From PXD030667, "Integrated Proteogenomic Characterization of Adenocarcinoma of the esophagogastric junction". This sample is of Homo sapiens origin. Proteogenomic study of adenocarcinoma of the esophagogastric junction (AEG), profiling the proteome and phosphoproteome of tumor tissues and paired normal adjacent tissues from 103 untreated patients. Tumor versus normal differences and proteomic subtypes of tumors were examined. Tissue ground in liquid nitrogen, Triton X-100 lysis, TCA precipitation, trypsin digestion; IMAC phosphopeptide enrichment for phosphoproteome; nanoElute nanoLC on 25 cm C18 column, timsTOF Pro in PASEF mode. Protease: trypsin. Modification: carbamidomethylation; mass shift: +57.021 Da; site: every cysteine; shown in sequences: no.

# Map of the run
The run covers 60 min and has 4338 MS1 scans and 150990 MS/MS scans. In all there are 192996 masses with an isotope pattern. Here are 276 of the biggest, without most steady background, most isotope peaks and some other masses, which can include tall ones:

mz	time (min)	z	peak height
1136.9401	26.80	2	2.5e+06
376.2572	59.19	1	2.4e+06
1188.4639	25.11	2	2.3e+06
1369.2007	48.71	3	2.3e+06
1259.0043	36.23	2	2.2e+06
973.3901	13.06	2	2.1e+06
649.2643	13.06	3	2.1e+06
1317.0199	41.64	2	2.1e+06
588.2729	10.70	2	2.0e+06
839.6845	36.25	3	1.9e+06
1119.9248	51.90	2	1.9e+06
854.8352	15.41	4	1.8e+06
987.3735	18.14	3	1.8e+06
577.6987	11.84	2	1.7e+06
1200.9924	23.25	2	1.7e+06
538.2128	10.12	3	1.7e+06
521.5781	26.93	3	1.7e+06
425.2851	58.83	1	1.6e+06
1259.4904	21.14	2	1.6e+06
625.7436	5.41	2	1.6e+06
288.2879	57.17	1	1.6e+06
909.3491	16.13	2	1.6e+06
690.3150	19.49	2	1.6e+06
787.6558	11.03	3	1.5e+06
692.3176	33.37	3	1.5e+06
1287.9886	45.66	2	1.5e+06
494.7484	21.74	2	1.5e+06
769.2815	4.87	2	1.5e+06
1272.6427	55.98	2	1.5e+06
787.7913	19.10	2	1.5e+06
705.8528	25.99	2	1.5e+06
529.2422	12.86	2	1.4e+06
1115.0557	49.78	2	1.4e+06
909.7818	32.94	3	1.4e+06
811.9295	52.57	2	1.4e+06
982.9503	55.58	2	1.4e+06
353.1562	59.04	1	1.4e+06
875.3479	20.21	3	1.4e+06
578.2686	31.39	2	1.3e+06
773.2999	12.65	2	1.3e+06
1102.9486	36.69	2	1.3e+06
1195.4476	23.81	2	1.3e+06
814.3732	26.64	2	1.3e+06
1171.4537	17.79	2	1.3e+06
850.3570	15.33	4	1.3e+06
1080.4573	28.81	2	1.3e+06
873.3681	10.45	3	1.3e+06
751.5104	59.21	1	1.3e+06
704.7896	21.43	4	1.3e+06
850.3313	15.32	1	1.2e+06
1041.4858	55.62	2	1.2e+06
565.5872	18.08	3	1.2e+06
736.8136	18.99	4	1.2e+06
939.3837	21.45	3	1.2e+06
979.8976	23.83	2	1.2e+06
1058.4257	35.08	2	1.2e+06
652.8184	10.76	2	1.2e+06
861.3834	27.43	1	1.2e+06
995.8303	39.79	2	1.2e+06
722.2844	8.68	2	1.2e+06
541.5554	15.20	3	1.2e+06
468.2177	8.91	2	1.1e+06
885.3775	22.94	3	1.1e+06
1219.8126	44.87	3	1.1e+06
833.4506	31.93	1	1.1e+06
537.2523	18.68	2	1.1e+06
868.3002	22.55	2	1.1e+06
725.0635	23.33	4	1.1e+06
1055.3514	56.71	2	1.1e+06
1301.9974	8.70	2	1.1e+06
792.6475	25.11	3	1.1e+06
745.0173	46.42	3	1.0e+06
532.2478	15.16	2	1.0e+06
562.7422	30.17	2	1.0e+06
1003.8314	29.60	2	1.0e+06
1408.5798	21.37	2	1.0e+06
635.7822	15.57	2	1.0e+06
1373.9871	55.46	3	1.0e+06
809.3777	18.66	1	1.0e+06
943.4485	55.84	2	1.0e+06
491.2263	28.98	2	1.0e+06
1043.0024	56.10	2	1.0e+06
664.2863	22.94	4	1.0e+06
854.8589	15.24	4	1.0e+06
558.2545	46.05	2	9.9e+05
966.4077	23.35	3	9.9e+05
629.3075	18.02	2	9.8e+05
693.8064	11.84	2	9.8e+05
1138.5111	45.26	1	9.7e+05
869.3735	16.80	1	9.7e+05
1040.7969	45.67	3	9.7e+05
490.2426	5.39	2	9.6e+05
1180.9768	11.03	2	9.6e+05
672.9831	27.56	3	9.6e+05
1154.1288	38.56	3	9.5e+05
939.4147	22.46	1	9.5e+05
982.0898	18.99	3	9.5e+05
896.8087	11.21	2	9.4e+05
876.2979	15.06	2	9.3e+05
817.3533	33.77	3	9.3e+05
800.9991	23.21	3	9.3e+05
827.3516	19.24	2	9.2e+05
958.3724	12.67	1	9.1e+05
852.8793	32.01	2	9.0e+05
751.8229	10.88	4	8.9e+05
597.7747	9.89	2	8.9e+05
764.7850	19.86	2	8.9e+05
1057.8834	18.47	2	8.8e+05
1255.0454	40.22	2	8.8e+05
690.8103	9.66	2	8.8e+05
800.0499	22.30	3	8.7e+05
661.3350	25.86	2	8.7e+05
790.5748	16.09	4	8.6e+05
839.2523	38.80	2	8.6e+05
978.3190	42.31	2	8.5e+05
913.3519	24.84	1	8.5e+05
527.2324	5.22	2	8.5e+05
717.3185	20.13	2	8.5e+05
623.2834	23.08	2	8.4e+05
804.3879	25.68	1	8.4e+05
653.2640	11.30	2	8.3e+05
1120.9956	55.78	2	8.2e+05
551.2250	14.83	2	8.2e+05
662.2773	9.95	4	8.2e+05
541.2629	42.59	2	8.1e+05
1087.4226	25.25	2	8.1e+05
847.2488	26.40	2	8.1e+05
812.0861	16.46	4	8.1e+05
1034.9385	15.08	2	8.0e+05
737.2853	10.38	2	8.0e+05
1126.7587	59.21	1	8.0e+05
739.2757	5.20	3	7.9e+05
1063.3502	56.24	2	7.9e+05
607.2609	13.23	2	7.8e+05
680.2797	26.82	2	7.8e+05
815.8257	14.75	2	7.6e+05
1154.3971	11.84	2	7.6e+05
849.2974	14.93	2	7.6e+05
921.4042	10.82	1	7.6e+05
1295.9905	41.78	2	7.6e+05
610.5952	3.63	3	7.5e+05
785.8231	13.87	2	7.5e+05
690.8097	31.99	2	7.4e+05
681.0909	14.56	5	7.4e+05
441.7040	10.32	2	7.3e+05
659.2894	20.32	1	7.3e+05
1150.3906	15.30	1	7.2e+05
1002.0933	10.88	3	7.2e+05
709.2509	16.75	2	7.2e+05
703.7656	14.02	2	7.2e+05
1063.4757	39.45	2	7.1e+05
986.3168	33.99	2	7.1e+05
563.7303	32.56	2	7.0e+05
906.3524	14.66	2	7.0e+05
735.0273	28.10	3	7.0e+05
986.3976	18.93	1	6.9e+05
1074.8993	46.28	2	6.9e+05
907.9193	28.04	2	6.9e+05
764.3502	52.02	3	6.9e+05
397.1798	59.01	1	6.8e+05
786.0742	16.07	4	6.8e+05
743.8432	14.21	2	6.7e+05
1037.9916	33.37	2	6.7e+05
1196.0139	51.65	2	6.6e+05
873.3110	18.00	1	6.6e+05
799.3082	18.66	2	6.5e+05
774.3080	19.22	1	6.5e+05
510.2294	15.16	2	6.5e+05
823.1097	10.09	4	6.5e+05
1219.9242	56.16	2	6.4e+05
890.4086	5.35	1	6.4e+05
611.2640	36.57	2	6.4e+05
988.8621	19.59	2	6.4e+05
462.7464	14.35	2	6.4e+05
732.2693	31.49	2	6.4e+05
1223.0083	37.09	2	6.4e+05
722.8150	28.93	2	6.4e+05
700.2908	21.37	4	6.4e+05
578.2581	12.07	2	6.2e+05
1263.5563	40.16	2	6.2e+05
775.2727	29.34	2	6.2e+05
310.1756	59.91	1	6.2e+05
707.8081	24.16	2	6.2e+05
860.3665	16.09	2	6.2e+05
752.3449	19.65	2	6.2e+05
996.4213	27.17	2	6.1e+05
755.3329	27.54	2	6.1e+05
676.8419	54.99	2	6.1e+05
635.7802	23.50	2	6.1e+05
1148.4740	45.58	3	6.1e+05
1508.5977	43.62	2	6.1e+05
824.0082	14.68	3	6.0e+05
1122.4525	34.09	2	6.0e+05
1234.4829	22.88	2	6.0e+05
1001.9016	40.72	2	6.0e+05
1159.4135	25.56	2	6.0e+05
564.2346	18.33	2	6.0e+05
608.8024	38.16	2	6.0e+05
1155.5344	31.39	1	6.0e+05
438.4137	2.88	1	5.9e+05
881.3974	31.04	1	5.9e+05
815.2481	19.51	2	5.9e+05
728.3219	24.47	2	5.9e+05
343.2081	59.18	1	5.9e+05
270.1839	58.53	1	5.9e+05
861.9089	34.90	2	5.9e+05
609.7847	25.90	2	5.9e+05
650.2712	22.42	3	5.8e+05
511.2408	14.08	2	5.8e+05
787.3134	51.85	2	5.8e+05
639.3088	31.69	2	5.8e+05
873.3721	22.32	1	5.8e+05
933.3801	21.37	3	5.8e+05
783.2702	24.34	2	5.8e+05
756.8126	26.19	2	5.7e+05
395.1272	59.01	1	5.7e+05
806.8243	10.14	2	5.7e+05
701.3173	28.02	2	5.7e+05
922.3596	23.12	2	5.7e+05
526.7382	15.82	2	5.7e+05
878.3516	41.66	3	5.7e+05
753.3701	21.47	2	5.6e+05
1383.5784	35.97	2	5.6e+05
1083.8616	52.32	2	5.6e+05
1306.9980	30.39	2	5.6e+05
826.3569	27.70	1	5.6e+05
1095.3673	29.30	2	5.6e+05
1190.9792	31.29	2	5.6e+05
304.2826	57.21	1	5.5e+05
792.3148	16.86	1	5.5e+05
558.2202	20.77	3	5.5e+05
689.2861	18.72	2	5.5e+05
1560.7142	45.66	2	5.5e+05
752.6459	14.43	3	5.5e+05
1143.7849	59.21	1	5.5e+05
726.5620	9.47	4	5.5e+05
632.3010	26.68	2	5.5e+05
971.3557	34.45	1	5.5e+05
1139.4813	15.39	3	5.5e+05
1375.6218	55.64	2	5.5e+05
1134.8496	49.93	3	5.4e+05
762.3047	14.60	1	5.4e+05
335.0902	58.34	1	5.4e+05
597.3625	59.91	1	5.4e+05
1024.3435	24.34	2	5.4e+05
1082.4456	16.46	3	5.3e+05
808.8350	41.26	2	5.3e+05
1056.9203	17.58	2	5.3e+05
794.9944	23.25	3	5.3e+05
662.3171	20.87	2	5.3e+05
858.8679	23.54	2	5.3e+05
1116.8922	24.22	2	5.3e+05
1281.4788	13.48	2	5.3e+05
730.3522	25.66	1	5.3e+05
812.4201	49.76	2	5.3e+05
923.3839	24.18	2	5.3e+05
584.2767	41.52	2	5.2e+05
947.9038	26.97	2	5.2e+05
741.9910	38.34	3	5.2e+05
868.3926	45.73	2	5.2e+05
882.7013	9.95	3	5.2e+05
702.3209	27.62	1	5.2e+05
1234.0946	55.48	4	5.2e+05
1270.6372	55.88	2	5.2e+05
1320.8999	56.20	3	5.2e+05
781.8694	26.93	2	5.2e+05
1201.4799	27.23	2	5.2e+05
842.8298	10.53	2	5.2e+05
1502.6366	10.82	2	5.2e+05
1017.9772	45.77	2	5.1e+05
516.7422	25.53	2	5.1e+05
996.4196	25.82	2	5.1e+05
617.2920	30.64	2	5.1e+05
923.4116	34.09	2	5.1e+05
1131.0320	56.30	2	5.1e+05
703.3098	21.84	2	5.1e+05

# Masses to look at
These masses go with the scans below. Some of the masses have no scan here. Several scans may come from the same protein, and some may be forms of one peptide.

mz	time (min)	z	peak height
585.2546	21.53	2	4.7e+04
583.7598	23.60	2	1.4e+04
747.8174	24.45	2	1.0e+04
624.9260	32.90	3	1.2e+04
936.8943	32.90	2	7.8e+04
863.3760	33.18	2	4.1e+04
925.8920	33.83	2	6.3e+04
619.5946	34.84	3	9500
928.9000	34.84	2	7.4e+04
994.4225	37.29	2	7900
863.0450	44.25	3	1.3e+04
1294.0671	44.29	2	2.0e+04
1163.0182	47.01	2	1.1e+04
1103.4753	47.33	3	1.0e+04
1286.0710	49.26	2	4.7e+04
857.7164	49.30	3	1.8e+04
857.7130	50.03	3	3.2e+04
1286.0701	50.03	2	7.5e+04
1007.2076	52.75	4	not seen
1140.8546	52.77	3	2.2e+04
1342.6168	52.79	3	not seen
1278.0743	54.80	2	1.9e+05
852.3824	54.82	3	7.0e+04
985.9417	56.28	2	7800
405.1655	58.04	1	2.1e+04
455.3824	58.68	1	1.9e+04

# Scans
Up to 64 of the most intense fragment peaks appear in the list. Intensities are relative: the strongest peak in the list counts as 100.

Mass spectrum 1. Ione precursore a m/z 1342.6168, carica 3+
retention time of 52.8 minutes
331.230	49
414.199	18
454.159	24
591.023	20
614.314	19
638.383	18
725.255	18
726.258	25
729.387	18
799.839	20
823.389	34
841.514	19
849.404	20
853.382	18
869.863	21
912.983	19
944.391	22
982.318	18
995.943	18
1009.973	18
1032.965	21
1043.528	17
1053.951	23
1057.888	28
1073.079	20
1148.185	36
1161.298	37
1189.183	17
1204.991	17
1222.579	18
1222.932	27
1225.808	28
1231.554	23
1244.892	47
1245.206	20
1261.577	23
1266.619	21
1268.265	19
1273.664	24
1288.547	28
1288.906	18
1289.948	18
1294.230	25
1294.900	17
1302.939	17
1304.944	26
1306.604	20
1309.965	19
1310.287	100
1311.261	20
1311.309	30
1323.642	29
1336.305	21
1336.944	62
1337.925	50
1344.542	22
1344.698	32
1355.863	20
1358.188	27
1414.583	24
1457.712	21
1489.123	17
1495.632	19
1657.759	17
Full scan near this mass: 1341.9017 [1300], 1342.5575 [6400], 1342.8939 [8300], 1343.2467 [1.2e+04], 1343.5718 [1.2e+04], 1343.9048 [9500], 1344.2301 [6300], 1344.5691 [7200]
Fragment ions: [(331.230, "y3 +LAK"), (823.389, "y7"), (725.255, "b7"), (638.383, "y6-18"), (1009.973, "y18-18(2+)"), (1309.965, "precursor-98(3+)"), (1336.944, "precursor-17(3+)")]
Proposed peptides:
#1 CSDAAGYPHATHDLEGPPLDAYSIQGQHTIS[+79.9663]PLDLAK (55%)
#2 something else (45%)

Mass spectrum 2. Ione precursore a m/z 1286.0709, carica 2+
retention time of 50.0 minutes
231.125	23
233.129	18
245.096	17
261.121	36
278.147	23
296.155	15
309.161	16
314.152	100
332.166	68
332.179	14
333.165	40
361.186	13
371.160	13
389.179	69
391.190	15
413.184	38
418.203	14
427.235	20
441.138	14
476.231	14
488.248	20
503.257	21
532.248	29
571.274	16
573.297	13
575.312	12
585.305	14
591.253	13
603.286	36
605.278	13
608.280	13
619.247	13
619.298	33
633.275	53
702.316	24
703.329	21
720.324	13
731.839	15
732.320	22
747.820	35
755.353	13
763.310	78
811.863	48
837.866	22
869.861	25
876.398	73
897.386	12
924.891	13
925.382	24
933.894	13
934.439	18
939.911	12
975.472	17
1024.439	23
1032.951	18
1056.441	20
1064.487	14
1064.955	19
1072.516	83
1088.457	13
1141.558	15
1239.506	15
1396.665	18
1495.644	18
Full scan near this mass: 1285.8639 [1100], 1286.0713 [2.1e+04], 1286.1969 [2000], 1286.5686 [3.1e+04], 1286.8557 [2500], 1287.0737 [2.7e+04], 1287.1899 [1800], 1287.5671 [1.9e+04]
Fragment ions: [(418.203, "y3 +QDR"), (532.248, "y5 +GG"), (603.286, "y6 +A"), (763.310, "y7 +C"), (876.398, "y8 +I"), (975.472, "y9 +V"), (1072.516, "y10 +P"), (1239.506, "y11 +S[+79.9663]"), (747.820, "y14(2+) +PAS"), (869.861, "y16(2+) +PM[+15.9949]"), (933.894, "y17(2+) +Q"), (332.166, "b3 +VMT"), (1141.558, "y11-98"), (571.274, "y11-98(2+)"), (1396.665, "y14-98"), (837.866, "y16-64(2+)"), (924.891, "y17-18(2+)"), (925.382, "y17-17(2+)"), (314.152, "b3-18"), (427.235, "b4-18"), (233.129, "internal-PY-28"), (245.096, "internal-PM[+15.9949]"), (261.121, "internal-PY"), (389.179, "internal-PYQ"), (413.184, "internal-PM[+15.9949]PA"), (619.247, "internal-PASS[+79.9663]PV")]
Proposed peptides:
#1 VMTIPYQPM[+15.9949]PASS[+79.9663]PVICAGGQDR (95%)

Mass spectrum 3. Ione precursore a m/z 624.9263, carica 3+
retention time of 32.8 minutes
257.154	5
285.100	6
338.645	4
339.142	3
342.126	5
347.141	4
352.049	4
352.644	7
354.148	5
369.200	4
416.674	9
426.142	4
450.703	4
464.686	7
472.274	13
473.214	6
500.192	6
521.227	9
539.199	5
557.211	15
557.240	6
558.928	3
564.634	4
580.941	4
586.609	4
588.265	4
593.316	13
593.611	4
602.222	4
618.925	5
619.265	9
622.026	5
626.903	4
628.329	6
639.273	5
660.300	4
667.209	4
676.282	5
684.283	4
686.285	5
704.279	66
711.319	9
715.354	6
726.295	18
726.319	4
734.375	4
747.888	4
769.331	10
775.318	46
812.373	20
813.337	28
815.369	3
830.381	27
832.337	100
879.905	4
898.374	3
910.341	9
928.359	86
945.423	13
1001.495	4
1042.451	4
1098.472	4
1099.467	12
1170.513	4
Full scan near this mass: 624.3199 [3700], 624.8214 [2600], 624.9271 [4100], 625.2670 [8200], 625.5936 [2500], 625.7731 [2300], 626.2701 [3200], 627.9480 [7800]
Fragment ions: [(472.274, "y4"), (639.273, "y5 +S[+79.9663]"), (813.337, "y7 +SS"), (928.359, "y8 +D"), (464.686, "y8(2+)"), (521.227, "y9(2+) +I"), (1098.472, "y10 +G"), (285.100, "b2 +M[+15.9949]H"), (342.126, "b3 +G"), (500.192, "b5 +GT"), (557.211, "b6 +G"), (704.279, "b7 +F"), (352.644, "b7(2+)"), (775.318, "b8 +A"), (832.337, "b9 +G"), (416.674, "b9(2+)"), (945.423, "b10 +I"), (473.214, "b10(2+)"), (628.329, "y6-98"), (715.354, "y7-98"), (830.381, "y8-98"), (910.341, "y8-18"), (539.199, "b6-18"), (711.319, "b8-64"), (1042.451, "b11-18"), (1170.513, "b13-64"), (676.282, "a7"), (618.925, "precursor-18(3+)"), (619.265, "precursor-18(3+) isotope")]
Proposed peptides:
#1 M[+15.9949]HGGTGFAGIDSSS[+79.9663]PEVK (98%)

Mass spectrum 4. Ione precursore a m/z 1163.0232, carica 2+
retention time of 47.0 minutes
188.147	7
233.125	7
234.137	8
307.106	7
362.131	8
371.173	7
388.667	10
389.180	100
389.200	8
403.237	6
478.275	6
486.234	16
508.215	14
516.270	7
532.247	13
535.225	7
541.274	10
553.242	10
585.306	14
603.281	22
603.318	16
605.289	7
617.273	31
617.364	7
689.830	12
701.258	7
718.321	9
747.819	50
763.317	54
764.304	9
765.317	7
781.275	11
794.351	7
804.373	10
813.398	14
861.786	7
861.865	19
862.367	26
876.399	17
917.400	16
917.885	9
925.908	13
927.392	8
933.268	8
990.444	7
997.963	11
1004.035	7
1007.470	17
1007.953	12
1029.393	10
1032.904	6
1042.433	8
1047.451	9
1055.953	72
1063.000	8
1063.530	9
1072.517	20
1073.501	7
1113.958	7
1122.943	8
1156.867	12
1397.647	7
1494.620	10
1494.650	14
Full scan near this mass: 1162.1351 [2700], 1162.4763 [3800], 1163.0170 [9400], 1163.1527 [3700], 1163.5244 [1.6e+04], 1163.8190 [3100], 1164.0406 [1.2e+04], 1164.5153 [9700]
Against scan 2, the neutral mass is about 246.10 Da lighter. Shared peaks include that scan's y5, y6, y7, y8, y10 and y14(2+).
Fragment ions: [(532.247, "y5"), (603.281, "y6 +A"), (763.317, "y7 +C"), (876.399, "y8 +I"), (1072.517, "y10 +PV"), (1494.650, "y14"), (747.819, "y14(2+)"), (861.865, "y16(2+) +PM"), (925.908, "y17(2+) +Q"), (1055.953, "y19(2+) +PY"), (603.318, "b5"), (917.400, "y17-17(2+)"), (1047.451, "y19-17(2+)"), (1063.530, "y20-98(2+)"), (585.306, "b5-18"), (813.398, "b7-18"), (389.180, "internal-PYQ"), (486.234, "internal-PYQP"), (617.273, "internal-PYQPM"), (862.367, "y16(2+) isotope")]
Proposed peptides:
#1 TIPYQPMPASS[+79.9663]PVICAGGQDR (80%)
#2 TIPYQPMPAS[+79.9663]SPVICAGGQDR (15%)

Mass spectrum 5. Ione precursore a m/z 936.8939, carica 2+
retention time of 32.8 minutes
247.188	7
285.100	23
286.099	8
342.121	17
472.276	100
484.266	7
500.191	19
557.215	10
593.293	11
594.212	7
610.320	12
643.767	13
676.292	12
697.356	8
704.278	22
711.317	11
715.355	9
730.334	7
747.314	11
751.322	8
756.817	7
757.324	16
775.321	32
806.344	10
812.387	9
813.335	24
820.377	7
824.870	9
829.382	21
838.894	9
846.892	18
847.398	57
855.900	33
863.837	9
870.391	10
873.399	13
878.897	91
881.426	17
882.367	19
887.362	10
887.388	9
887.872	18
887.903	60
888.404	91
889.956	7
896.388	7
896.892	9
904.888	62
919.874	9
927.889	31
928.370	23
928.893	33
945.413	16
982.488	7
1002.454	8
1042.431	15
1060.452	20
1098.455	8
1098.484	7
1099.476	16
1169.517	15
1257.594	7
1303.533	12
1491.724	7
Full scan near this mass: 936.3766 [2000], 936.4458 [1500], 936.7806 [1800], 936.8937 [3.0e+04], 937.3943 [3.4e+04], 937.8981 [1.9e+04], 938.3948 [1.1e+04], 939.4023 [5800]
The same neutral mass as scan 3, in a different charge state and at about the same time. The peaks in common include that scan's b6, b7, b8, b10, y4, y7, y8 and y10.
Fragment ions: [(472.276, "y4"), (813.335, "y7 +SSS[+79.9663]"), (928.370, "y8 +D"), (1098.484, "y10 +GI"), (1169.517, "y11 +A"), (285.100, "b2 +M[+15.9949]H"), (342.121, "b3 +G"), (500.191, "b5 +GT"), (557.215, "b6 +G"), (704.278, "b7 +F"), (775.321, "b8 +A"), (945.413, "b10 +GI"), (1060.452, "b11 +D"), (863.837, "b17(2+)"), (715.355, "y7-98"), (757.324, "y15-18(2+)"), (711.317, "b8-64"), (881.426, "b10-64"), (1042.431, "b11-18"), (1303.533, "b14-98"), (887.903, "precursor-98(2+)"), (927.889, "precursor-18(2+)"), (888.404, "precursor-98(2+) isotope")]
Proposed peptides:
#1 M[+15.9949]HGGTGFAGIDSSS[+79.9663]PEVK (80%)
#2 M[+15.9949]HGGTGFAGIDS[+79.9663]SSPEVK (10%)
#3 M[+15.9949]HGGTGFAGIDSS[+79.9663]SPEVK (10%)

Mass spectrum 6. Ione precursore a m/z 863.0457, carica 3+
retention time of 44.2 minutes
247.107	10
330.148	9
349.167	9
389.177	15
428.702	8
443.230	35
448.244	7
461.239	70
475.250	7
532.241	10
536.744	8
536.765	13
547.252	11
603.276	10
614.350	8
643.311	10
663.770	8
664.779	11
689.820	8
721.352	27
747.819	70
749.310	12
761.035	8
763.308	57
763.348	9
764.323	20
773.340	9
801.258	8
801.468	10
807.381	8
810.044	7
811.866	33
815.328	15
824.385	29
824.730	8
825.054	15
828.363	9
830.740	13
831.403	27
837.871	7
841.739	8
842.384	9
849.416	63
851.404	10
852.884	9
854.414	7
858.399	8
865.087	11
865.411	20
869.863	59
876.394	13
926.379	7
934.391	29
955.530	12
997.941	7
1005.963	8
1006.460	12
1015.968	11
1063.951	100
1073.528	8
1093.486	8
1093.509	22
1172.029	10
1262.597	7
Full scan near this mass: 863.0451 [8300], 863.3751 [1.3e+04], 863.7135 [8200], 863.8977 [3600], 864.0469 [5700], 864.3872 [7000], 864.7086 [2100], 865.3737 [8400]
Relative to scan 2, the neutral mass is about 15.99 Da heavier. Shared peaks include scan 2's y5, y6, y7, y8, y14(2+) and y16(2+).
Fragment ions: [(532.241, "y5"), (603.276, "y6 +A"), (763.308, "y7 +C"), (876.394, "y8 +I"), (536.765, "y10(2+) +PV"), (663.770, "y12(2+) +SS[+79.9663]"), (747.819, "y14(2+) +PA"), (869.863, "y16(2+) +PM[+15.9949]"), (1063.951, "y19(2+) +PYQ"), (247.107, "b2 +VM[+15.9949]"), (461.239, "b4 +TI"), (721.352, "b6 +PY"), (849.416, "b7 +Q"), (1093.509, "b9 +PM[+15.9949]"), (858.399, "y8-18"), (330.148, "b3-18"), (443.230, "b4-18"), (831.403, "b7-18"), (389.177, "internal-PYQ"), (475.250, "internal-TIPY")]
Proposed peptides:
#1 VM[+15.9949]TIPYQPM[+15.9949]PASS[+79.9663]PVICAGGQDR (75%)
#2 VM[+15.9949]TIPYQPM[+15.9949]PAS[+79.9663]SPVICAGGQDR (20%)

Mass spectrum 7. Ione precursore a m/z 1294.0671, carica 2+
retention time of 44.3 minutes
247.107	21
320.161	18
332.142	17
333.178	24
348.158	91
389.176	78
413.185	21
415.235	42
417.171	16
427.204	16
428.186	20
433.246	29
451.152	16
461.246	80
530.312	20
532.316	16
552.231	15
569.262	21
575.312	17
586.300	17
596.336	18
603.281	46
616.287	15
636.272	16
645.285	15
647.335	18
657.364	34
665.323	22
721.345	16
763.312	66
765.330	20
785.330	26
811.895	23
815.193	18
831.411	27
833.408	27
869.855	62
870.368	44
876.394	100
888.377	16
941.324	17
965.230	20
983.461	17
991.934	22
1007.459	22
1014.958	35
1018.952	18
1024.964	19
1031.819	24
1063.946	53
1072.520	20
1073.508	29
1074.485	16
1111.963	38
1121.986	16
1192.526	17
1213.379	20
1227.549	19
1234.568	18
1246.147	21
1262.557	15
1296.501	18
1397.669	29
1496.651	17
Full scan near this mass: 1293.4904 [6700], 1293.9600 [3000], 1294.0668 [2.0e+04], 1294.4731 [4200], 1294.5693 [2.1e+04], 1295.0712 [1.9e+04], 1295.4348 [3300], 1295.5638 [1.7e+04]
Compared with scan 2, this peptide measures about 15.99 Da heavier. The peaks in common include that scan's y6, y7, y8, y10 and y16(2+). Shifted by that mass: that scan's b3 to 348.158.
Fragment ions: [(603.281, "y6"), (763.312, "y7 +C"), (876.394, "y8 +I"), (1072.520, "y10 +PV"), (869.855, "y16(2+)"), (1063.946, "y19(2+) +PYQ"), (247.107, "b2 +VM[+15.9949]"), (348.158, "b3 +T"), (461.246, "b4 +I"), (721.345, "b6 +PY"), (1014.958, "y19-98(2+)"), (1111.963, "y20-17(2+)"), (831.411, "b7-18"), (320.161, "a3"), (433.246, "a4"), (413.185, "internal-PM[+15.9949]PA")]
Proposed peptides:
#1 VM[+15.9949]TIPYQPM[+15.9949]PASS[+79.9663]PVICAGGQDR (75%)
#2 VM[+15.9949]TIPYQPM[+15.9949]PAS[+79.9663]SPVICAGGQDR (10%)

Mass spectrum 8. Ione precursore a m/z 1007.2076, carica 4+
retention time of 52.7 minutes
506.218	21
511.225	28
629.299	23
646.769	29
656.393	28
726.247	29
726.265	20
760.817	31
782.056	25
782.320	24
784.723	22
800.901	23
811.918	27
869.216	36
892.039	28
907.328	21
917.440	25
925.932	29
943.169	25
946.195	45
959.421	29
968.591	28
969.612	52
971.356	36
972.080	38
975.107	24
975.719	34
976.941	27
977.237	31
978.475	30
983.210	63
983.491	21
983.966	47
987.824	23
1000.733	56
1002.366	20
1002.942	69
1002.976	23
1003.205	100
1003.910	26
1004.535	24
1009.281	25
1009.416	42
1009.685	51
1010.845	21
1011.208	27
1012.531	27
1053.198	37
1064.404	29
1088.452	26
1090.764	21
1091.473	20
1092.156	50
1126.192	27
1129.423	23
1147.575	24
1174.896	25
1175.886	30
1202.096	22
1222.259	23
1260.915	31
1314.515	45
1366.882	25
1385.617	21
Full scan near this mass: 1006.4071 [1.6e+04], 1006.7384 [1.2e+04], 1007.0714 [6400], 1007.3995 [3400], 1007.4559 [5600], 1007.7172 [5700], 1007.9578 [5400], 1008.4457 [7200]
Fragment ions: [(656.393, "y6"), (800.901, "y14(2+)"), (782.056, "y21(3+)"), (1088.452, "b21(2+)"), (917.440, "y16-17(2+)"), (1002.942, "precursor-17(4+)")]
Proposed peptides:
#1 CSDAAGYPHATHDLEGPPLDAYSIQGQHTIS[+79.9663]PLDLAK (30%)
#2 CSDAAGYPHATHDLEGPPLDAY[+79.9663]SIQGQHTISPLDLAK (5%)
#3 something else (65%)

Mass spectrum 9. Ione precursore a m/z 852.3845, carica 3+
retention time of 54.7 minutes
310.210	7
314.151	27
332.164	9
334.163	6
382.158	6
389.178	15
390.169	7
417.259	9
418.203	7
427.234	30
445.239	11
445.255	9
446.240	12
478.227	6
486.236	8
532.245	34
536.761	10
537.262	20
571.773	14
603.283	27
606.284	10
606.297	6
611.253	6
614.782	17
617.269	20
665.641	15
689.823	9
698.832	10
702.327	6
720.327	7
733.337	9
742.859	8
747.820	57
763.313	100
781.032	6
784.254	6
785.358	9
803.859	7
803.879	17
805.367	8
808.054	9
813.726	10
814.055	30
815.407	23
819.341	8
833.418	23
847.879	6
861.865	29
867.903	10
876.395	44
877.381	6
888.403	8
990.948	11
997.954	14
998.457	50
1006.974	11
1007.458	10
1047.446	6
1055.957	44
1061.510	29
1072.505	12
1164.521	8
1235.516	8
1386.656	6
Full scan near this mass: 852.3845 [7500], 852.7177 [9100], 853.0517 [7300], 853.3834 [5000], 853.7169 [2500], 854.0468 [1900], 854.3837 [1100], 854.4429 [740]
Relative to scan 2, this peptide measures about 16.00 Da lighter. The peaks in common include that scan's b3, y3, y5, y6, y7, y8, y10 and y14(2+). Moved by the same mass, divided by the ion's charge: scan 2's y16(2+) to 861.865.
Fragment ions: [(418.203, "y3 +QDR"), (532.245, "y5 +GG"), (603.283, "y6 +A"), (763.313, "y7 +C"), (382.158, "y7(2+)"), (876.395, "y8 +I"), (1072.505, "y10 +PV"), (536.761, "y10(2+)"), (747.820, "y14(2+)"), (861.865, "y16(2+) +PM"), (1055.957, "y19(2+) +PYQ"), (332.164, "b3 +VMT"), (833.418, "b7"), (1061.510, "b9 +PM"), (611.253, "y11-18(2+)"), (614.782, "y12-98(2+)"), (698.832, "y14-98(2+)"), (1006.974, "y19-98(2+)"), (1047.446, "y19-17(2+)"), (314.151, "b3-18"), (427.234, "b4-18"), (815.407, "b7-18"), (310.210, "internal-PVI"), (389.178, "internal-PYQ"), (486.236, "internal-PYQP"), (617.269, "internal-PYQPM")]
Proposed peptides:
#1 VMTIPYQPMPASS[+79.9663]PVICAGGQDR (85%)
#2 VMTIPYQPMPAS[+79.9663]SPVICAGGQDR (15%)

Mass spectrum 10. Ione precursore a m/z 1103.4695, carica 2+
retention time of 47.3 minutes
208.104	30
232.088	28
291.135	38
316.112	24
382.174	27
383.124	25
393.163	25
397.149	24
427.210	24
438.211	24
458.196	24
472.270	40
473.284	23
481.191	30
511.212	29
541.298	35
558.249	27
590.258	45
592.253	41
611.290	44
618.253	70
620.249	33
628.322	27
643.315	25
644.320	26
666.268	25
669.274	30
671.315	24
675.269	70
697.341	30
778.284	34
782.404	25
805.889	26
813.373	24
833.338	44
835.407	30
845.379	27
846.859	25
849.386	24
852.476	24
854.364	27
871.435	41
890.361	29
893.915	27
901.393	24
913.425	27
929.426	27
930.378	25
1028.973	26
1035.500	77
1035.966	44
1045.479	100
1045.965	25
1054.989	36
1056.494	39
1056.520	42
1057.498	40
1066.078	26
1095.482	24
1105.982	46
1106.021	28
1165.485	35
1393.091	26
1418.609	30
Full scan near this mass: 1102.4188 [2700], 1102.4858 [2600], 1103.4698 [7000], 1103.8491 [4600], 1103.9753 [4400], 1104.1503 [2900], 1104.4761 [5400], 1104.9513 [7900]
Compared with scan 3, the neutral mass is about 333.17 Da heavier. Recurring here: scan 3's y4. Shifted by that mass: that scan's b2 to 618.253 (b5 here), b6 to 890.361 (b9 here), b9 to 1165.485 (b12 here).
Fragment ions: [(472.270, "y4"), (481.191, "b4"), (618.253, "b5 +H"), (675.269, "b6 +G"), (833.338, "b8 +GT"), (890.361, "b9 +G"), (1165.485, "b12 +FAG"), (541.298, "y5-98"), (628.322, "y6-98"), (854.364, "y17-18(2+)"), (590.258, "a5")]
Proposed peptides:
#1 FAMMHGGTGFAGIDSSS[+79.9663]PEVK (65%)
#2 FAMMHGGTGFAGIDS[+79.9663]SSPEVK (15%)
#3 FAMMHGGTGFAGIDSS[+79.9663]SPEVK (5%)

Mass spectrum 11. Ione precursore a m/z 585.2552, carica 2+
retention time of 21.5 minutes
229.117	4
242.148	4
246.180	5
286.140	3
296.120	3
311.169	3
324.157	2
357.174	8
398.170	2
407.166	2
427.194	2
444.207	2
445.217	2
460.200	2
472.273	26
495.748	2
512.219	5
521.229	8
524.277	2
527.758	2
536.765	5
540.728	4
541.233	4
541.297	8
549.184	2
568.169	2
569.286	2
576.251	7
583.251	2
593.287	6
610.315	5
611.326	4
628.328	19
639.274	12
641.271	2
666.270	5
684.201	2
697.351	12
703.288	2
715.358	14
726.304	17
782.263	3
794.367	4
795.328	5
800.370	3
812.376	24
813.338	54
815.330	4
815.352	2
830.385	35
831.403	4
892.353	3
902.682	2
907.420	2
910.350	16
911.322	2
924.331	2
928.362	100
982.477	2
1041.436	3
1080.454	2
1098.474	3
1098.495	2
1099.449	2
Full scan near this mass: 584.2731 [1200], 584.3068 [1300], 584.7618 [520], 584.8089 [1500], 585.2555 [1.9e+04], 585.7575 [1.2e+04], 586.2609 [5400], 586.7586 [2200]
Against scan 3, this peptide measures about 703.26 Da lighter. Shared peaks include that scan's y4, y5, y7, y8, y9(2+) and y10.
Fragment ions: [(246.180, "y2 +VK"), (472.273, "y4 +PE"), (639.274, "y5 +S[+79.9663]"), (726.304, "y6 +S"), (813.338, "y7 +S"), (407.166, "y7(2+)"), (928.362, "y8 +D"), (1041.436, "y9 +I"), (521.229, "y9(2+)"), (1098.474, "y10 +G"), (242.148, "b3 +AGI"), (357.174, "b4 +D"), (444.207, "b5 +S"), (924.331, "b9"), (541.297, "y5-98"), (628.328, "y6-98"), (715.358, "y7-98"), (795.328, "y7-18"), (398.170, "y7-18(2+)"), (830.385, "y8-98"), (910.350, "y8-18"), (911.322, "y8-17"), (512.219, "y9-18(2+)"), (1080.454, "y10-18"), (540.728, "y10-18(2+)"), (541.233, "y10-17(2+)"), (576.251, "precursor-18(2+)"), (229.117, "internal-ID"), (286.140, "internal-GID")]
Proposed peptides:
#1 AGIDSSS[+79.9663]PEVK (99%)

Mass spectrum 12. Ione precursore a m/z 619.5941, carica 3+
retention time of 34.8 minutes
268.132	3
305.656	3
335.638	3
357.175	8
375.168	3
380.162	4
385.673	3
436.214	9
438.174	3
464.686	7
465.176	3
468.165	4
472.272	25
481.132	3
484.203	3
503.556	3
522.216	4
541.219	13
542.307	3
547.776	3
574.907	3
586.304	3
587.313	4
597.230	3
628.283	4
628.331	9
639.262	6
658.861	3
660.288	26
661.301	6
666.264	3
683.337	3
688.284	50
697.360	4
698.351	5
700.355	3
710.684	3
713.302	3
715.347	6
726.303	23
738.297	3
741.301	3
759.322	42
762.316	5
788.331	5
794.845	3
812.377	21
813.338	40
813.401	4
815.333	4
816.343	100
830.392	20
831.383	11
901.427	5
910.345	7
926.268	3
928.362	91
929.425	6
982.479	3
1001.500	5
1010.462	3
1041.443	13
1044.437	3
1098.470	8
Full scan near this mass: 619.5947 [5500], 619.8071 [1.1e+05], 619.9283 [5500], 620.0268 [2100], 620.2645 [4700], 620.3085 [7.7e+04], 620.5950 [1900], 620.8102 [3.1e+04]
Compared with scan 3, this peptide measures about 16.00 Da lighter. Recurring here: that scan's y4, y7, y8, y8(2+) and y10. Moved by the same mass: scan 3's b5 to 484.203, b6 to 541.219, b7 to 688.284, b8 to 759.322, b9 to 816.343.
Fragment ions: [(472.272, "y4"), (726.303, "y6 +SS[+79.9663]"), (813.338, "y7 +S"), (928.362, "y8 +D"), (464.686, "y8(2+)"), (1041.443, "y9 +I"), (1098.470, "y10 +G"), (794.845, "y16(2+)"), (484.203, "b5"), (541.219, "b6 +G"), (688.284, "b7 +F"), (759.322, "b8 +A"), (380.162, "b8(2+)"), (816.343, "b9 +G"), (929.425, "b10 +I"), (1044.437, "b11 +D"), (628.331, "y6-98"), (830.392, "y8-98"), (910.345, "y8-18"), (335.638, "b7-18(2+)"), (741.301, "b8-18"), (660.288, "a7"), (901.427, "a10"), (357.175, "internal-AGID"), (481.132, "internal-SS[+79.9663]PE")]
Proposed peptides:
#1 MHGGTGFAGIDSSS[+79.9663]PEVK (95%)
#2 MHGGTGFAGIDSS[+79.9663]SPEVK (5%)

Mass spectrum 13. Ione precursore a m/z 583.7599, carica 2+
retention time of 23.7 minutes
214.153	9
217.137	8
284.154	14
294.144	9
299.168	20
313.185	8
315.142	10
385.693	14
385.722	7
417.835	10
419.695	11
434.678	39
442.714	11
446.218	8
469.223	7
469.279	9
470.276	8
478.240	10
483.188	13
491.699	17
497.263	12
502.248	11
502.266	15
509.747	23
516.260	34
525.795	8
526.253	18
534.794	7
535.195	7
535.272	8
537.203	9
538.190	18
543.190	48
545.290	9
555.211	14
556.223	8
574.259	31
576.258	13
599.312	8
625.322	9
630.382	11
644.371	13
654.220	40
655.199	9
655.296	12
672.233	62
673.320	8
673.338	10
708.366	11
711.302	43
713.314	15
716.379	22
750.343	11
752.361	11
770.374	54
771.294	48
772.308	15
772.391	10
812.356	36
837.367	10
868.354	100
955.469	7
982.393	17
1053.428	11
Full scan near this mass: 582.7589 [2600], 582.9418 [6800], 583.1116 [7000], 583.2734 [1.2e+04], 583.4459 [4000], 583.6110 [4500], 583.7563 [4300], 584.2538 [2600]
Fragment ions: [(543.190, "y5"), (672.233, "y6 +E"), (771.294, "y7 +V"), (868.354, "y8 +P"), (434.678, "y8(2+)"), (982.393, "y9 +N"), (491.699, "y9(2+)"), (1053.428, "y10 +A"), (299.168, "b3 +IAN"), (574.259, "y6-98"), (654.220, "y6-18"), (655.199, "y6-17"), (673.320, "y7-98"), (770.374, "y8-98"), (385.693, "y8-98(2+)"), (442.714, "y9-98(2+)"), (483.188, "y9-17(2+)"), (955.469, "y10-98")]
Proposed peptides:
#1 IANPVEGSS[+79.9663]GR (50%)
#2 IANPVEGS[+79.9663]SGR (45%)

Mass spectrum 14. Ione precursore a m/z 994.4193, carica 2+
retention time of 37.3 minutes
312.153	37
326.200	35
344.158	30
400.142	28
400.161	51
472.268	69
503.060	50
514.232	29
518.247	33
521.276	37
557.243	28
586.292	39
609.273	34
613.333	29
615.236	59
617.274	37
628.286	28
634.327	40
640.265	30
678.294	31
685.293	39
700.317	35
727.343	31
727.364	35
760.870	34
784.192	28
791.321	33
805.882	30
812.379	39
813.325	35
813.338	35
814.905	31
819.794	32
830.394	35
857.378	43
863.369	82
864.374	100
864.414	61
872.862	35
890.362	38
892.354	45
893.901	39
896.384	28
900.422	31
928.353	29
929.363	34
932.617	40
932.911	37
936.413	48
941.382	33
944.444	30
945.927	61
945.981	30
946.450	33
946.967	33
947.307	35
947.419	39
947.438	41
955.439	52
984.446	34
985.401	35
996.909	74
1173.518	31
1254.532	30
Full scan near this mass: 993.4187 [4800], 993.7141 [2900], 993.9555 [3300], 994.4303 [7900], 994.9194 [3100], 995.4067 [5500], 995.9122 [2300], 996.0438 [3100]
Compared with scan 12, this peptide measures about 131.06 Da heavier. Shared peaks include scan 12's y4, y7 and y8.
Fragment ions: [(472.268, "y4"), (813.338, "y7 +SSS[+79.9663]"), (928.353, "y8 +D"), (863.369, "y17(2+)"), (400.142, "b3 +MMH"), (615.236, "b6 +GGT"), (890.362, "b9 +GFA"), (830.394, "y8-98"), (678.294, "y13-18(2+)"), (929.363, "b10-18"), (985.401, "precursor-18(2+)")]
Proposed peptides:
#1 MMHGGTGFAGIDSSS[+79.9663]PEVK (70%)
#2 something else (30%)

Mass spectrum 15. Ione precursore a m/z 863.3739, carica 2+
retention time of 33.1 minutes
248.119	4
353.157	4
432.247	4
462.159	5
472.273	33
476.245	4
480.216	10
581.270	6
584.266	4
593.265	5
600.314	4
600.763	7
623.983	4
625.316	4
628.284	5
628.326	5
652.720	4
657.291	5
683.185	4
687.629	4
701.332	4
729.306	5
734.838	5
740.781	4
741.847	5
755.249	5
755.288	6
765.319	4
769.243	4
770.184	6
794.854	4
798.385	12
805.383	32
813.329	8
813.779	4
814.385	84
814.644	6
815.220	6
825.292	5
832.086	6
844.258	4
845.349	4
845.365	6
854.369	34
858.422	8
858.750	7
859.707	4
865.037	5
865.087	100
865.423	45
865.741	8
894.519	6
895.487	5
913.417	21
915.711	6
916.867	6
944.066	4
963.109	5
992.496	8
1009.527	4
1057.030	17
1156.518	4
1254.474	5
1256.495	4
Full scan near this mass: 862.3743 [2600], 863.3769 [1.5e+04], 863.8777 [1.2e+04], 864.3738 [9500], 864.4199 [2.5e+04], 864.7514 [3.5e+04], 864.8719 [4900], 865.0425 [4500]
Against scan 12, this peptide measures about 131.03 Da lighter. The peaks in common include that scan's y4, y7 and y16(2+). Moved by the same mass: that scan's b8 to 628.284 (b7 here), b10 to 798.385 (b9 here), b11 to 913.417 (b10 here).
Fragment ions: [(472.273, "y4"), (813.329, "y7 +SSS[+79.9663]"), (794.854, "y16(2+)"), (353.157, "b4"), (628.284, "b7 +GFA"), (798.385, "b9 +GI"), (913.417, "b10 +D"), (1254.474, "b13 +SSS[+79.9663]"), (740.781, "b15(2+) +PE"), (628.326, "y6-98"), (729.306, "y14-17(2+)"), (1156.518, "b13-98"), (814.385, "precursor-98(2+)"), (854.369, "precursor-18(2+)")]
Proposed peptides:
#1 HGGTGFAGIDSSS[+79.9663]PEVK (60%)
#2 HGGTGFAGIDS[+79.9663]SSPEVK (20%)
#3 HGGTGFAGIDSS[+79.9663]SPEVK (15%)

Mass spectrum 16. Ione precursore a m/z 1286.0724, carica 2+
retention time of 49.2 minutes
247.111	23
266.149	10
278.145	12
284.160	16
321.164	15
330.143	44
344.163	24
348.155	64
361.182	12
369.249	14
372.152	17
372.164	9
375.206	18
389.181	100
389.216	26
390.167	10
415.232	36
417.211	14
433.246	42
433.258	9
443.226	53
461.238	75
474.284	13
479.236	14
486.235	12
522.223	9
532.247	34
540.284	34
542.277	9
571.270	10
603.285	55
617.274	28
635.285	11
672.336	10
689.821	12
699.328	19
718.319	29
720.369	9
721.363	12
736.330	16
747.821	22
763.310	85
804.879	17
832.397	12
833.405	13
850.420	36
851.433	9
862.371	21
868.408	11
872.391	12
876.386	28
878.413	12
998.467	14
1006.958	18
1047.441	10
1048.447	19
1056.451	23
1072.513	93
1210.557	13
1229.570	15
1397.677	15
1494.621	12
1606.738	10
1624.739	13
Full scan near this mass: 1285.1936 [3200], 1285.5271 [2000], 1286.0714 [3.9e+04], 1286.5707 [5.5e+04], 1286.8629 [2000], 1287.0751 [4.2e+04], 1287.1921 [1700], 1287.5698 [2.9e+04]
Same precursor as scan 2. A modification may sit on another residue here, which would move the fragments between the two sites. Recurring here: scan 2's y5, y6, y7, y8, y10 and y14(2+).
Fragment ions: [(532.247, "y5"), (603.285, "y6 +A"), (763.310, "y7 +C"), (876.386, "y8 +I"), (1072.513, "y10 +PV"), (1494.621, "y14"), (747.821, "y14(2+)"), (247.111, "b2 +VM[+15.9949]"), (348.155, "b3 +T"), (461.238, "b4 +I"), (721.363, "b6 +PY"), (571.270, "y11-98(2+)"), (1624.739, "y16-98"), (1006.958, "y19-98(2+)"), (1047.441, "y19-17(2+)"), (284.160, "b3-64"), (330.143, "b3-18"), (443.226, "b4-18"), (540.284, "b5-18"), (832.397, "b7-17"), (433.246, "a4"), (389.181, "internal-PYQ"), (486.235, "internal-PYQP"), (617.274, "internal-PYQPM")]
Proposed peptides:
#1 VM[+15.9949]TIPYQPMPASS[+79.9663]PVICAGGQDR (95%)

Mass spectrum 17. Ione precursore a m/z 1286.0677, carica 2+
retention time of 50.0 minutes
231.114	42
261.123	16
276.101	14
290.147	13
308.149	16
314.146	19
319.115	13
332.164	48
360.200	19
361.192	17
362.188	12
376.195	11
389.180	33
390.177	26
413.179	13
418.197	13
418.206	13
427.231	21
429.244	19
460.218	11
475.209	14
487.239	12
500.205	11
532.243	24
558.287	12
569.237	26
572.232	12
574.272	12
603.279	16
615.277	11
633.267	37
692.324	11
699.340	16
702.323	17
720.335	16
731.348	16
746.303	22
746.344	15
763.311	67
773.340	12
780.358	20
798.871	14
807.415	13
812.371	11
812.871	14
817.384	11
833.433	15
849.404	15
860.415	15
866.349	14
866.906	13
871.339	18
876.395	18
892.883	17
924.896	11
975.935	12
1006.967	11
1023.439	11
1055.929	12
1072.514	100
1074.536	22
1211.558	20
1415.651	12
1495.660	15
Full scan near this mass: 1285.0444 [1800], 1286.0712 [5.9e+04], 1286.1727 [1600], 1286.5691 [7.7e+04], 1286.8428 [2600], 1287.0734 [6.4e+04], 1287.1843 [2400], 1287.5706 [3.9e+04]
The same precursor as scan 2 and at about the same time. Shared peaks include that scan's b3, y3, y5, y6, y7, y8 and y10.
Fragment ions: [(290.147, "y2 +DR"), (418.206, "y3 +Q"), (532.243, "y5 +GG"), (603.279, "y6 +A"), (763.311, "y7 +C"), (876.395, "y8 +I"), (1072.514, "y10 +PV"), (231.114, "b2 +VM"), (332.164, "b3 +T"), (833.433, "b7"), (746.303, "y7-17"), (924.896, "y17-18(2+)"), (314.146, "b3-18"), (427.231, "b4-18"), (389.180, "internal-PYQ"), (633.267, "internal-PYQPM[+15.9949]")]
Proposed peptides:
#1 VMTIPYQPM[+15.9949]PASS[+79.9663]PVICAGGQDR (80%)
#2 VMTIPYQPM[+15.9949]PAS[+79.9663]SPVICAGGQDR (10%)

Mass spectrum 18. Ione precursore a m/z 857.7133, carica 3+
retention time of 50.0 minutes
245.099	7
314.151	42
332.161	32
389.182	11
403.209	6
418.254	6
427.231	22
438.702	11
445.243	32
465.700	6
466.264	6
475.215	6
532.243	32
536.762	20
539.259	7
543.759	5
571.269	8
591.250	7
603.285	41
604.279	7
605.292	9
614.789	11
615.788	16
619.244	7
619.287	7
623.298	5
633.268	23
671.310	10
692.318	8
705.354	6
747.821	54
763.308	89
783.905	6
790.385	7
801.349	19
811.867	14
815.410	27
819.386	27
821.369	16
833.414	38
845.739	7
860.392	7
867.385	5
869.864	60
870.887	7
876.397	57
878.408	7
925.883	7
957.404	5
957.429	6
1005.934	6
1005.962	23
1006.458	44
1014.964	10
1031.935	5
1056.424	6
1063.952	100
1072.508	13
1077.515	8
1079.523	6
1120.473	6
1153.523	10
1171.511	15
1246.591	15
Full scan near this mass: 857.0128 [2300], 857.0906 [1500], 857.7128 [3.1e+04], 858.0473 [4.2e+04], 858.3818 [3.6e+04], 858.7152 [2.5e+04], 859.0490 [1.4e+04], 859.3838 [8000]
The same neutral mass as scan 2, at another charge and at about the same time. The peaks in common include scan 2's b3, y5, y6, y7, y8, y10, y14(2+) and y16(2+).
Fragment ions: [(532.243, "y5"), (603.285, "y6 +A"), (763.308, "y7 +C"), (876.397, "y8 +I"), (438.702, "y8(2+)"), (1072.508, "y10 +PV"), (536.762, "y10(2+)"), (747.821, "y14(2+)"), (869.864, "y16(2+) +PM[+15.9949]"), (1063.952, "y19(2+) +PYQ"), (332.161, "b3 +VMT"), (445.243, "b4 +I"), (705.354, "b6 +PY"), (833.414, "b7 +Q"), (1077.515, "b9 +PM[+15.9949]"), (571.269, "y11-98(2+)"), (614.789, "y12-98(2+)"), (1014.964, "y19-98(2+)"), (314.151, "b3-18"), (427.231, "b4-18"), (815.410, "b7-18"), (389.182, "internal-PYQ"), (619.244, "internal-PASS[+79.9663]PV"), (633.268, "internal-PYQPM[+15.9949]")]
Proposed peptides:
#1 VMTIPYQPM[+15.9949]PASS[+79.9663]PVICAGGQDR (90%)
#2 VMTIPYQPM[+15.9949]PAS[+79.9663]SPVICAGGQDR (5%)

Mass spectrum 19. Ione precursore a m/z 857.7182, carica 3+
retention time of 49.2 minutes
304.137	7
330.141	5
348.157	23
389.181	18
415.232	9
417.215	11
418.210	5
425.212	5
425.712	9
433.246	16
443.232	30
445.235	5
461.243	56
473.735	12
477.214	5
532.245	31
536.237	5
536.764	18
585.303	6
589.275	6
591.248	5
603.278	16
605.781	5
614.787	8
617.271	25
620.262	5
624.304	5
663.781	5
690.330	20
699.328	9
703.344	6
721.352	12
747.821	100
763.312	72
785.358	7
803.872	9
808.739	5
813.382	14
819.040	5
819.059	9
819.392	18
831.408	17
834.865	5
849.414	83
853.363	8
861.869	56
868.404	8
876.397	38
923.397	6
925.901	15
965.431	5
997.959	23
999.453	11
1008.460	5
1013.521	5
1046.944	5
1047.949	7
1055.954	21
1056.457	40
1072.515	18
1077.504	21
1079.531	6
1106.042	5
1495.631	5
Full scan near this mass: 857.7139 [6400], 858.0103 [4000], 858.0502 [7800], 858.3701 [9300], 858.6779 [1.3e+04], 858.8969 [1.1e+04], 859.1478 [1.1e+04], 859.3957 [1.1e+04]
Same neutral mass as scan 16, in a different charge state and at about the same time. The peaks in common include that scan's b4, b6, y5, y6, y7, y8, y10 and y14(2+).
Fragment ions: [(418.210, "y3 +QDR"), (532.245, "y5 +GG"), (603.278, "y6 +A"), (763.312, "y7 +C"), (876.397, "y8 +I"), (1072.515, "y10 +PV"), (536.764, "y10(2+)"), (620.262, "y11(2+) +S[+79.9663]"), (663.781, "y12(2+) +S"), (747.821, "y14(2+) +PA"), (861.869, "y16(2+) +PM"), (925.901, "y17(2+) +Q"), (1055.954, "y19(2+) +PY"), (348.157, "b3 +VM[+15.9949]T"), (461.243, "b4 +I"), (721.352, "b6 +PY"), (849.414, "b7 +Q"), (1077.504, "b9 +PM"), (614.787, "y12-98(2+)"), (853.363, "y16-17(2+)"), (1046.944, "y19-18(2+)"), (443.232, "b4-18"), (703.344, "b6-18"), (831.408, "b7-18"), (433.246, "a4"), (389.181, "internal-PYQ"), (617.271, "internal-PYQPM"), (1056.457, "y19(2+) isotope")]
Proposed peptides:
#1 VM[+15.9949]TIPYQPMPASS[+79.9663]PVICAGGQDR (95%)

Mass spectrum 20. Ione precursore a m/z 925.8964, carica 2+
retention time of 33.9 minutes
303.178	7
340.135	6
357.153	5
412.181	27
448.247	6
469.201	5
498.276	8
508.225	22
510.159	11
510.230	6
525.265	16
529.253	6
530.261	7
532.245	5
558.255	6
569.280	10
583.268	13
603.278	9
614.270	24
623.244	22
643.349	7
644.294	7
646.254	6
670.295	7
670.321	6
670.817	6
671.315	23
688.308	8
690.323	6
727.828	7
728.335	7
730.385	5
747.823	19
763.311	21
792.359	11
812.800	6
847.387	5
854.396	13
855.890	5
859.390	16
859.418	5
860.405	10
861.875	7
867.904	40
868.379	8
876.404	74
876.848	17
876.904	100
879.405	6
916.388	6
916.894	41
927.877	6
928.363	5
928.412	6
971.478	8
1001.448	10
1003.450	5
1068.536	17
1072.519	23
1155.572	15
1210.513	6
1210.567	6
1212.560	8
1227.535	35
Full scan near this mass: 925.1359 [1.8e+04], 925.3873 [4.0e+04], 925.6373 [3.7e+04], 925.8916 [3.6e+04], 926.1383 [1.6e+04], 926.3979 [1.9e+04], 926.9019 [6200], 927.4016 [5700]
Compared with scan 9, the neutral mass is about 704.35 Da lighter. The peaks in common include scan 9's y5, y6, y7, y8, y10, y14(2+) and y16(2+). Moved by the same mass: that scan's b9 to 357.153 (b3 here).
Fragment ions: [(532.245, "y5"), (603.278, "y6 +A"), (763.311, "y7 +C"), (876.404, "y8 +I"), (1072.519, "y10 +PV"), (747.823, "y14(2+)"), (861.875, "y16(2+) +PM"), (357.153, "b3 +QPM"), (340.135, "b3-17"), (508.225, "b5-17"), (876.904, "precursor-98(2+)"), (916.894, "precursor-18(2+)")]
Proposed peptides:
#1 QPMPASS[+79.9663]PVICAGGQDR (75%)
#2 QPMPAS[+79.9663]SPVICAGGQDR (15%)

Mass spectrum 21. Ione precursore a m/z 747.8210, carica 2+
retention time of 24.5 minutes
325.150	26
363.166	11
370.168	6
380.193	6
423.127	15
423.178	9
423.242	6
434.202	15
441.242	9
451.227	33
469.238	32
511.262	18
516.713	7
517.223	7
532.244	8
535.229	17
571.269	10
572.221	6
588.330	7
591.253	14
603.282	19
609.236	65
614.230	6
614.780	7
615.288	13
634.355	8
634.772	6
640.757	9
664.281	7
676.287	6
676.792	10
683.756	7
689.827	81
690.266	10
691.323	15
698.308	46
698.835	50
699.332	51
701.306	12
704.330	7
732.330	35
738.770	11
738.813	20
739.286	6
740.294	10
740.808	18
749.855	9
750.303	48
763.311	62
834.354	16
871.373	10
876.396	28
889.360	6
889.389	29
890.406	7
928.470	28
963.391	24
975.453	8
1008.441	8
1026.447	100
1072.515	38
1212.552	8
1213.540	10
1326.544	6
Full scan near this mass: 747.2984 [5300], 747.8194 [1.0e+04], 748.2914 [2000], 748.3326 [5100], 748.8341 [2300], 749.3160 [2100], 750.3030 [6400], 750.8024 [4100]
Compared with scan 9, the neutral mass is about 1060.50 Da lighter. Recurring here: scan 9's y5, y6, y7, y8 and y10.
Fragment ions: [(532.244, "y5"), (603.282, "y6 +A"), (763.311, "y7 +C"), (876.396, "y8 +I"), (1072.515, "y10 +PV"), (1326.544, "y12 +SS[+79.9663]"), (423.127, "b4"), (732.330, "b7 +PVI"), (963.391, "b9 +CA"), (571.269, "y11-98(2+)"), (325.150, "b4-98"), (634.355, "b7-98"), (704.330, "a7"), (698.835, "precursor-98(2+)"), (738.813, "precursor-18(2+)"), (699.332, "precursor-98(2+) isotope")]
Proposed peptides:
#1 PASS[+79.9663]PVICAGGQDR (95%)

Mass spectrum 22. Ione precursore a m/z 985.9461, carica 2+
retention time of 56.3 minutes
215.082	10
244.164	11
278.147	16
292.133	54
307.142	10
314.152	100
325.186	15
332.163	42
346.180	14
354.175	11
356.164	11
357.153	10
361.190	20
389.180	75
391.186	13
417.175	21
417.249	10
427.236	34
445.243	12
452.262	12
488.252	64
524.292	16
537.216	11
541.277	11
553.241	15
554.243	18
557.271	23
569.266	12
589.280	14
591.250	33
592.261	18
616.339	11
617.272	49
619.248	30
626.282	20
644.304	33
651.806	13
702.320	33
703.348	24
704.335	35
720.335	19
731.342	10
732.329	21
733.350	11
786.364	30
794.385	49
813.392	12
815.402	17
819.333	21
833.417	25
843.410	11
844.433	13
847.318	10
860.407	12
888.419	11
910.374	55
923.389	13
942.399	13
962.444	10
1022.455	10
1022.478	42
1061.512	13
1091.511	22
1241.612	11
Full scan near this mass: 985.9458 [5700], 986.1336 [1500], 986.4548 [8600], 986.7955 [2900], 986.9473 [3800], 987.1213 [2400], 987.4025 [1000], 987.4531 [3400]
Against scan 9, this peptide measures about 584.25 Da lighter. The peaks in common include that scan's b3, b7 and b9. Shifted by that mass: that scan's y8 to 292.133 (y2 here), y10 to 488.252 (y4 here).
Fragment ions: [(292.133, "y2 +IC"), (488.252, "y4 +PV"), (910.374, "y8"), (332.163, "b3 +VMT"), (445.243, "b4 +I"), (833.417, "b7 +PYQ"), (1061.512, "b9 +PM"), (557.271, "y5-98"), (644.304, "y6-98"), (314.152, "b3-18"), (427.236, "b4-18"), (524.292, "b5-18"), (815.402, "b7-18"), (417.249, "a4"), (346.180, "internal-MTI"), (389.180, "internal-PYQ"), (617.272, "internal-PYQPM"), (619.248, "internal-PASS[+79.9663]PV")]
Proposed peptides:
#1 VMTIPYQPMPASS[+79.9663]PVIC (85%)
#2 VMTIPYQPMPAS[+79.9663]SPVIC (5%)

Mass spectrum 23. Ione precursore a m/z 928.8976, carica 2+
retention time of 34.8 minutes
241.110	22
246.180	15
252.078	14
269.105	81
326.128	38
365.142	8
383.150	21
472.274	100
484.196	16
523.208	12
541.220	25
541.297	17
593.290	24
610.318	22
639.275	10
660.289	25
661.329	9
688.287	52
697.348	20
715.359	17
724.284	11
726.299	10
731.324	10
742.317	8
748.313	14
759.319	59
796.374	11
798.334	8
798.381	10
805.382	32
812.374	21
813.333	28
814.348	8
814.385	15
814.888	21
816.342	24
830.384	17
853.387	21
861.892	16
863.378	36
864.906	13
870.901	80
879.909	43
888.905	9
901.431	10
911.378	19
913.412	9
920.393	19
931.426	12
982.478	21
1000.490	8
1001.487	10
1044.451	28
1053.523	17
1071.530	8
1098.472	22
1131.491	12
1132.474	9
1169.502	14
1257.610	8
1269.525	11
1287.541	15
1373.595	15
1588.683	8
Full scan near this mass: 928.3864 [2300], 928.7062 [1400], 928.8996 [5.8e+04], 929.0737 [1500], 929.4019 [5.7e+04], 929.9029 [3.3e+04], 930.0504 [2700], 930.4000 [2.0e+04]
Same neutral mass as scan 12, at another charge and at about the same time. The peaks in common include that scan's b7, b8, b9, b11, y4, y6, y7 and y10.
Fragment ions: [(246.180, "y2 +VK"), (472.274, "y4 +PE"), (639.275, "y5 +S[+79.9663]"), (726.299, "y6 +S"), (813.333, "y7 +S"), (1098.472, "y10 +GID"), (1169.502, "y11 +A"), (1373.595, "y13 +GF"), (1588.683, "y16 +GGT"), (863.378, "y17(2+) +H"), (269.105, "b2 +MH"), (326.128, "b3 +G"), (383.150, "b4 +G"), (484.196, "b5 +T"), (541.220, "b6 +G"), (688.287, "b7 +F"), (759.319, "b8 +A"), (816.342, "b9 +G"), (1044.451, "b11 +ID"), (1131.491, "b12 +S"), (541.297, "y5-98"), (715.359, "y7-98"), (830.384, "y8-98"), (1000.490, "y10-98"), (1071.530, "y11-98"), (814.385, "y17-98(2+)"), (365.142, "b4-18"), (523.208, "b6-18"), (798.334, "b9-18"), (1287.541, "b14-98"), (241.110, "a2"), (660.289, "a7"), (731.324, "a8"), (879.909, "precursor-98(2+)"), (920.393, "precursor-17(2+)"), (814.888, "y17-98(2+) isotope"), (1001.487, "y10-98 isotope")]
Proposed peptides:
#1 MHGGTGFAGIDSSS[+79.9663]PEVK (98%)

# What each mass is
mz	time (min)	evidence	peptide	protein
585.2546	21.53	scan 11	AGIDSSS[+79.9663]PEVK	PCBP1
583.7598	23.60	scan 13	IANPVEGSS[+79.9663]GR (site uncertain)	PCBP1
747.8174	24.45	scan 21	PASS[+79.9663]PVICAGGQDR	PCBP1
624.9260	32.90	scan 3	M[+15.9949]HGGTGFAGIDSSS[+79.9663]PEVK	PCBP1
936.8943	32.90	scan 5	M[+15.9949]HGGTGFAGIDSSS[+79.9663]PEVK (site uncertain)	PCBP1
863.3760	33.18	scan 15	HGGTGFAGIDSSS[+79.9663]PEVK (site uncertain)	PCBP1
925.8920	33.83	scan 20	QPMPASS[+79.9663]PVICAGGQDR (site uncertain)	PCBP1
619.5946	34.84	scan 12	MHGGTGFAGIDSSS[+79.9663]PEVK (site uncertain)	PCBP1
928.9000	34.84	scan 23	MHGGTGFAGIDSSS[+79.9663]PEVK	PCBP1
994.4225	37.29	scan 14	MMHGGTGFAGIDSSS[+79.9663]PEVK (uncertain)	PCBP1, if the peptide is right
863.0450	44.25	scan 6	VM[+15.9949]TIPYQPM[+15.9949]PASS[+79.9663]PVICAGGQDR (site uncertain)	PCBP1
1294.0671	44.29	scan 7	VM[+15.9949]TIPYQPM[+15.9949]PASS[+79.9663]PVICAGGQDR (site uncertain)	PCBP1
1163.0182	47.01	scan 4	TIPYQPMPASS[+79.9663]PVICAGGQDR (site uncertain)	PCBP1
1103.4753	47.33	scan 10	FAMMHGGTGFAGIDSSS[+79.9663]PEVK (site uncertain)	PCBP1
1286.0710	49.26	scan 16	VM[+15.9949]TIPYQPMPASS[+79.9663]PVICAGGQDR	PCBP1
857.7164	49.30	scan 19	VM[+15.9949]TIPYQPMPASS[+79.9663]PVICAGGQDR	PCBP1
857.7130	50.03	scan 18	VMTIPYQPM[+15.9949]PASS[+79.9663]PVICAGGQDR (site uncertain)	PCBP1
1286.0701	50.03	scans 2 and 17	VMTIPYQPM[+15.9949]PASS[+79.9663]PVICAGGQDR	PCBP1
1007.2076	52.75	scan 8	CSDAAGYPHATHDLEGPPLDAYSIQGQHTIS[+79.9663]PLDLAK (only a guess)	PCBP1, if the peptide is right
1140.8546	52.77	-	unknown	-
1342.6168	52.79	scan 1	CSDAAGYPHATHDLEGPPLDAYSIQGQHTIS[+79.9663]PLDLAK (uncertain)	PCBP1, if the peptide is right
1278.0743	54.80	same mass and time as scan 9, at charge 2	VMTIPYQPMPASS[+79.9663]PVICAGGQDR (site uncertain)	PCBP1
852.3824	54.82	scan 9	VMTIPYQPMPASS[+79.9663]PVICAGGQDR (site uncertain)	PCBP1
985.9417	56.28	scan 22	VMTIPYQPMPASS[+79.9663]PVIC (site uncertain)	PCBP1
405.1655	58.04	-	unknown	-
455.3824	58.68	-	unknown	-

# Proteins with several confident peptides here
- Scans 2, 3, 4, 5, 6, 7, 9, 10, 11, 12, 13, 15, 16, 17, 18, 19, 20, 21, 22 and 23: 10 peptides of Poly(rC)-binding protein 1 (PCBP1, Q15365). These scans cover residues 178-200, 248-268 and 315-325 of its 356 residues. Scans 1, 8 and 14 may belong here too.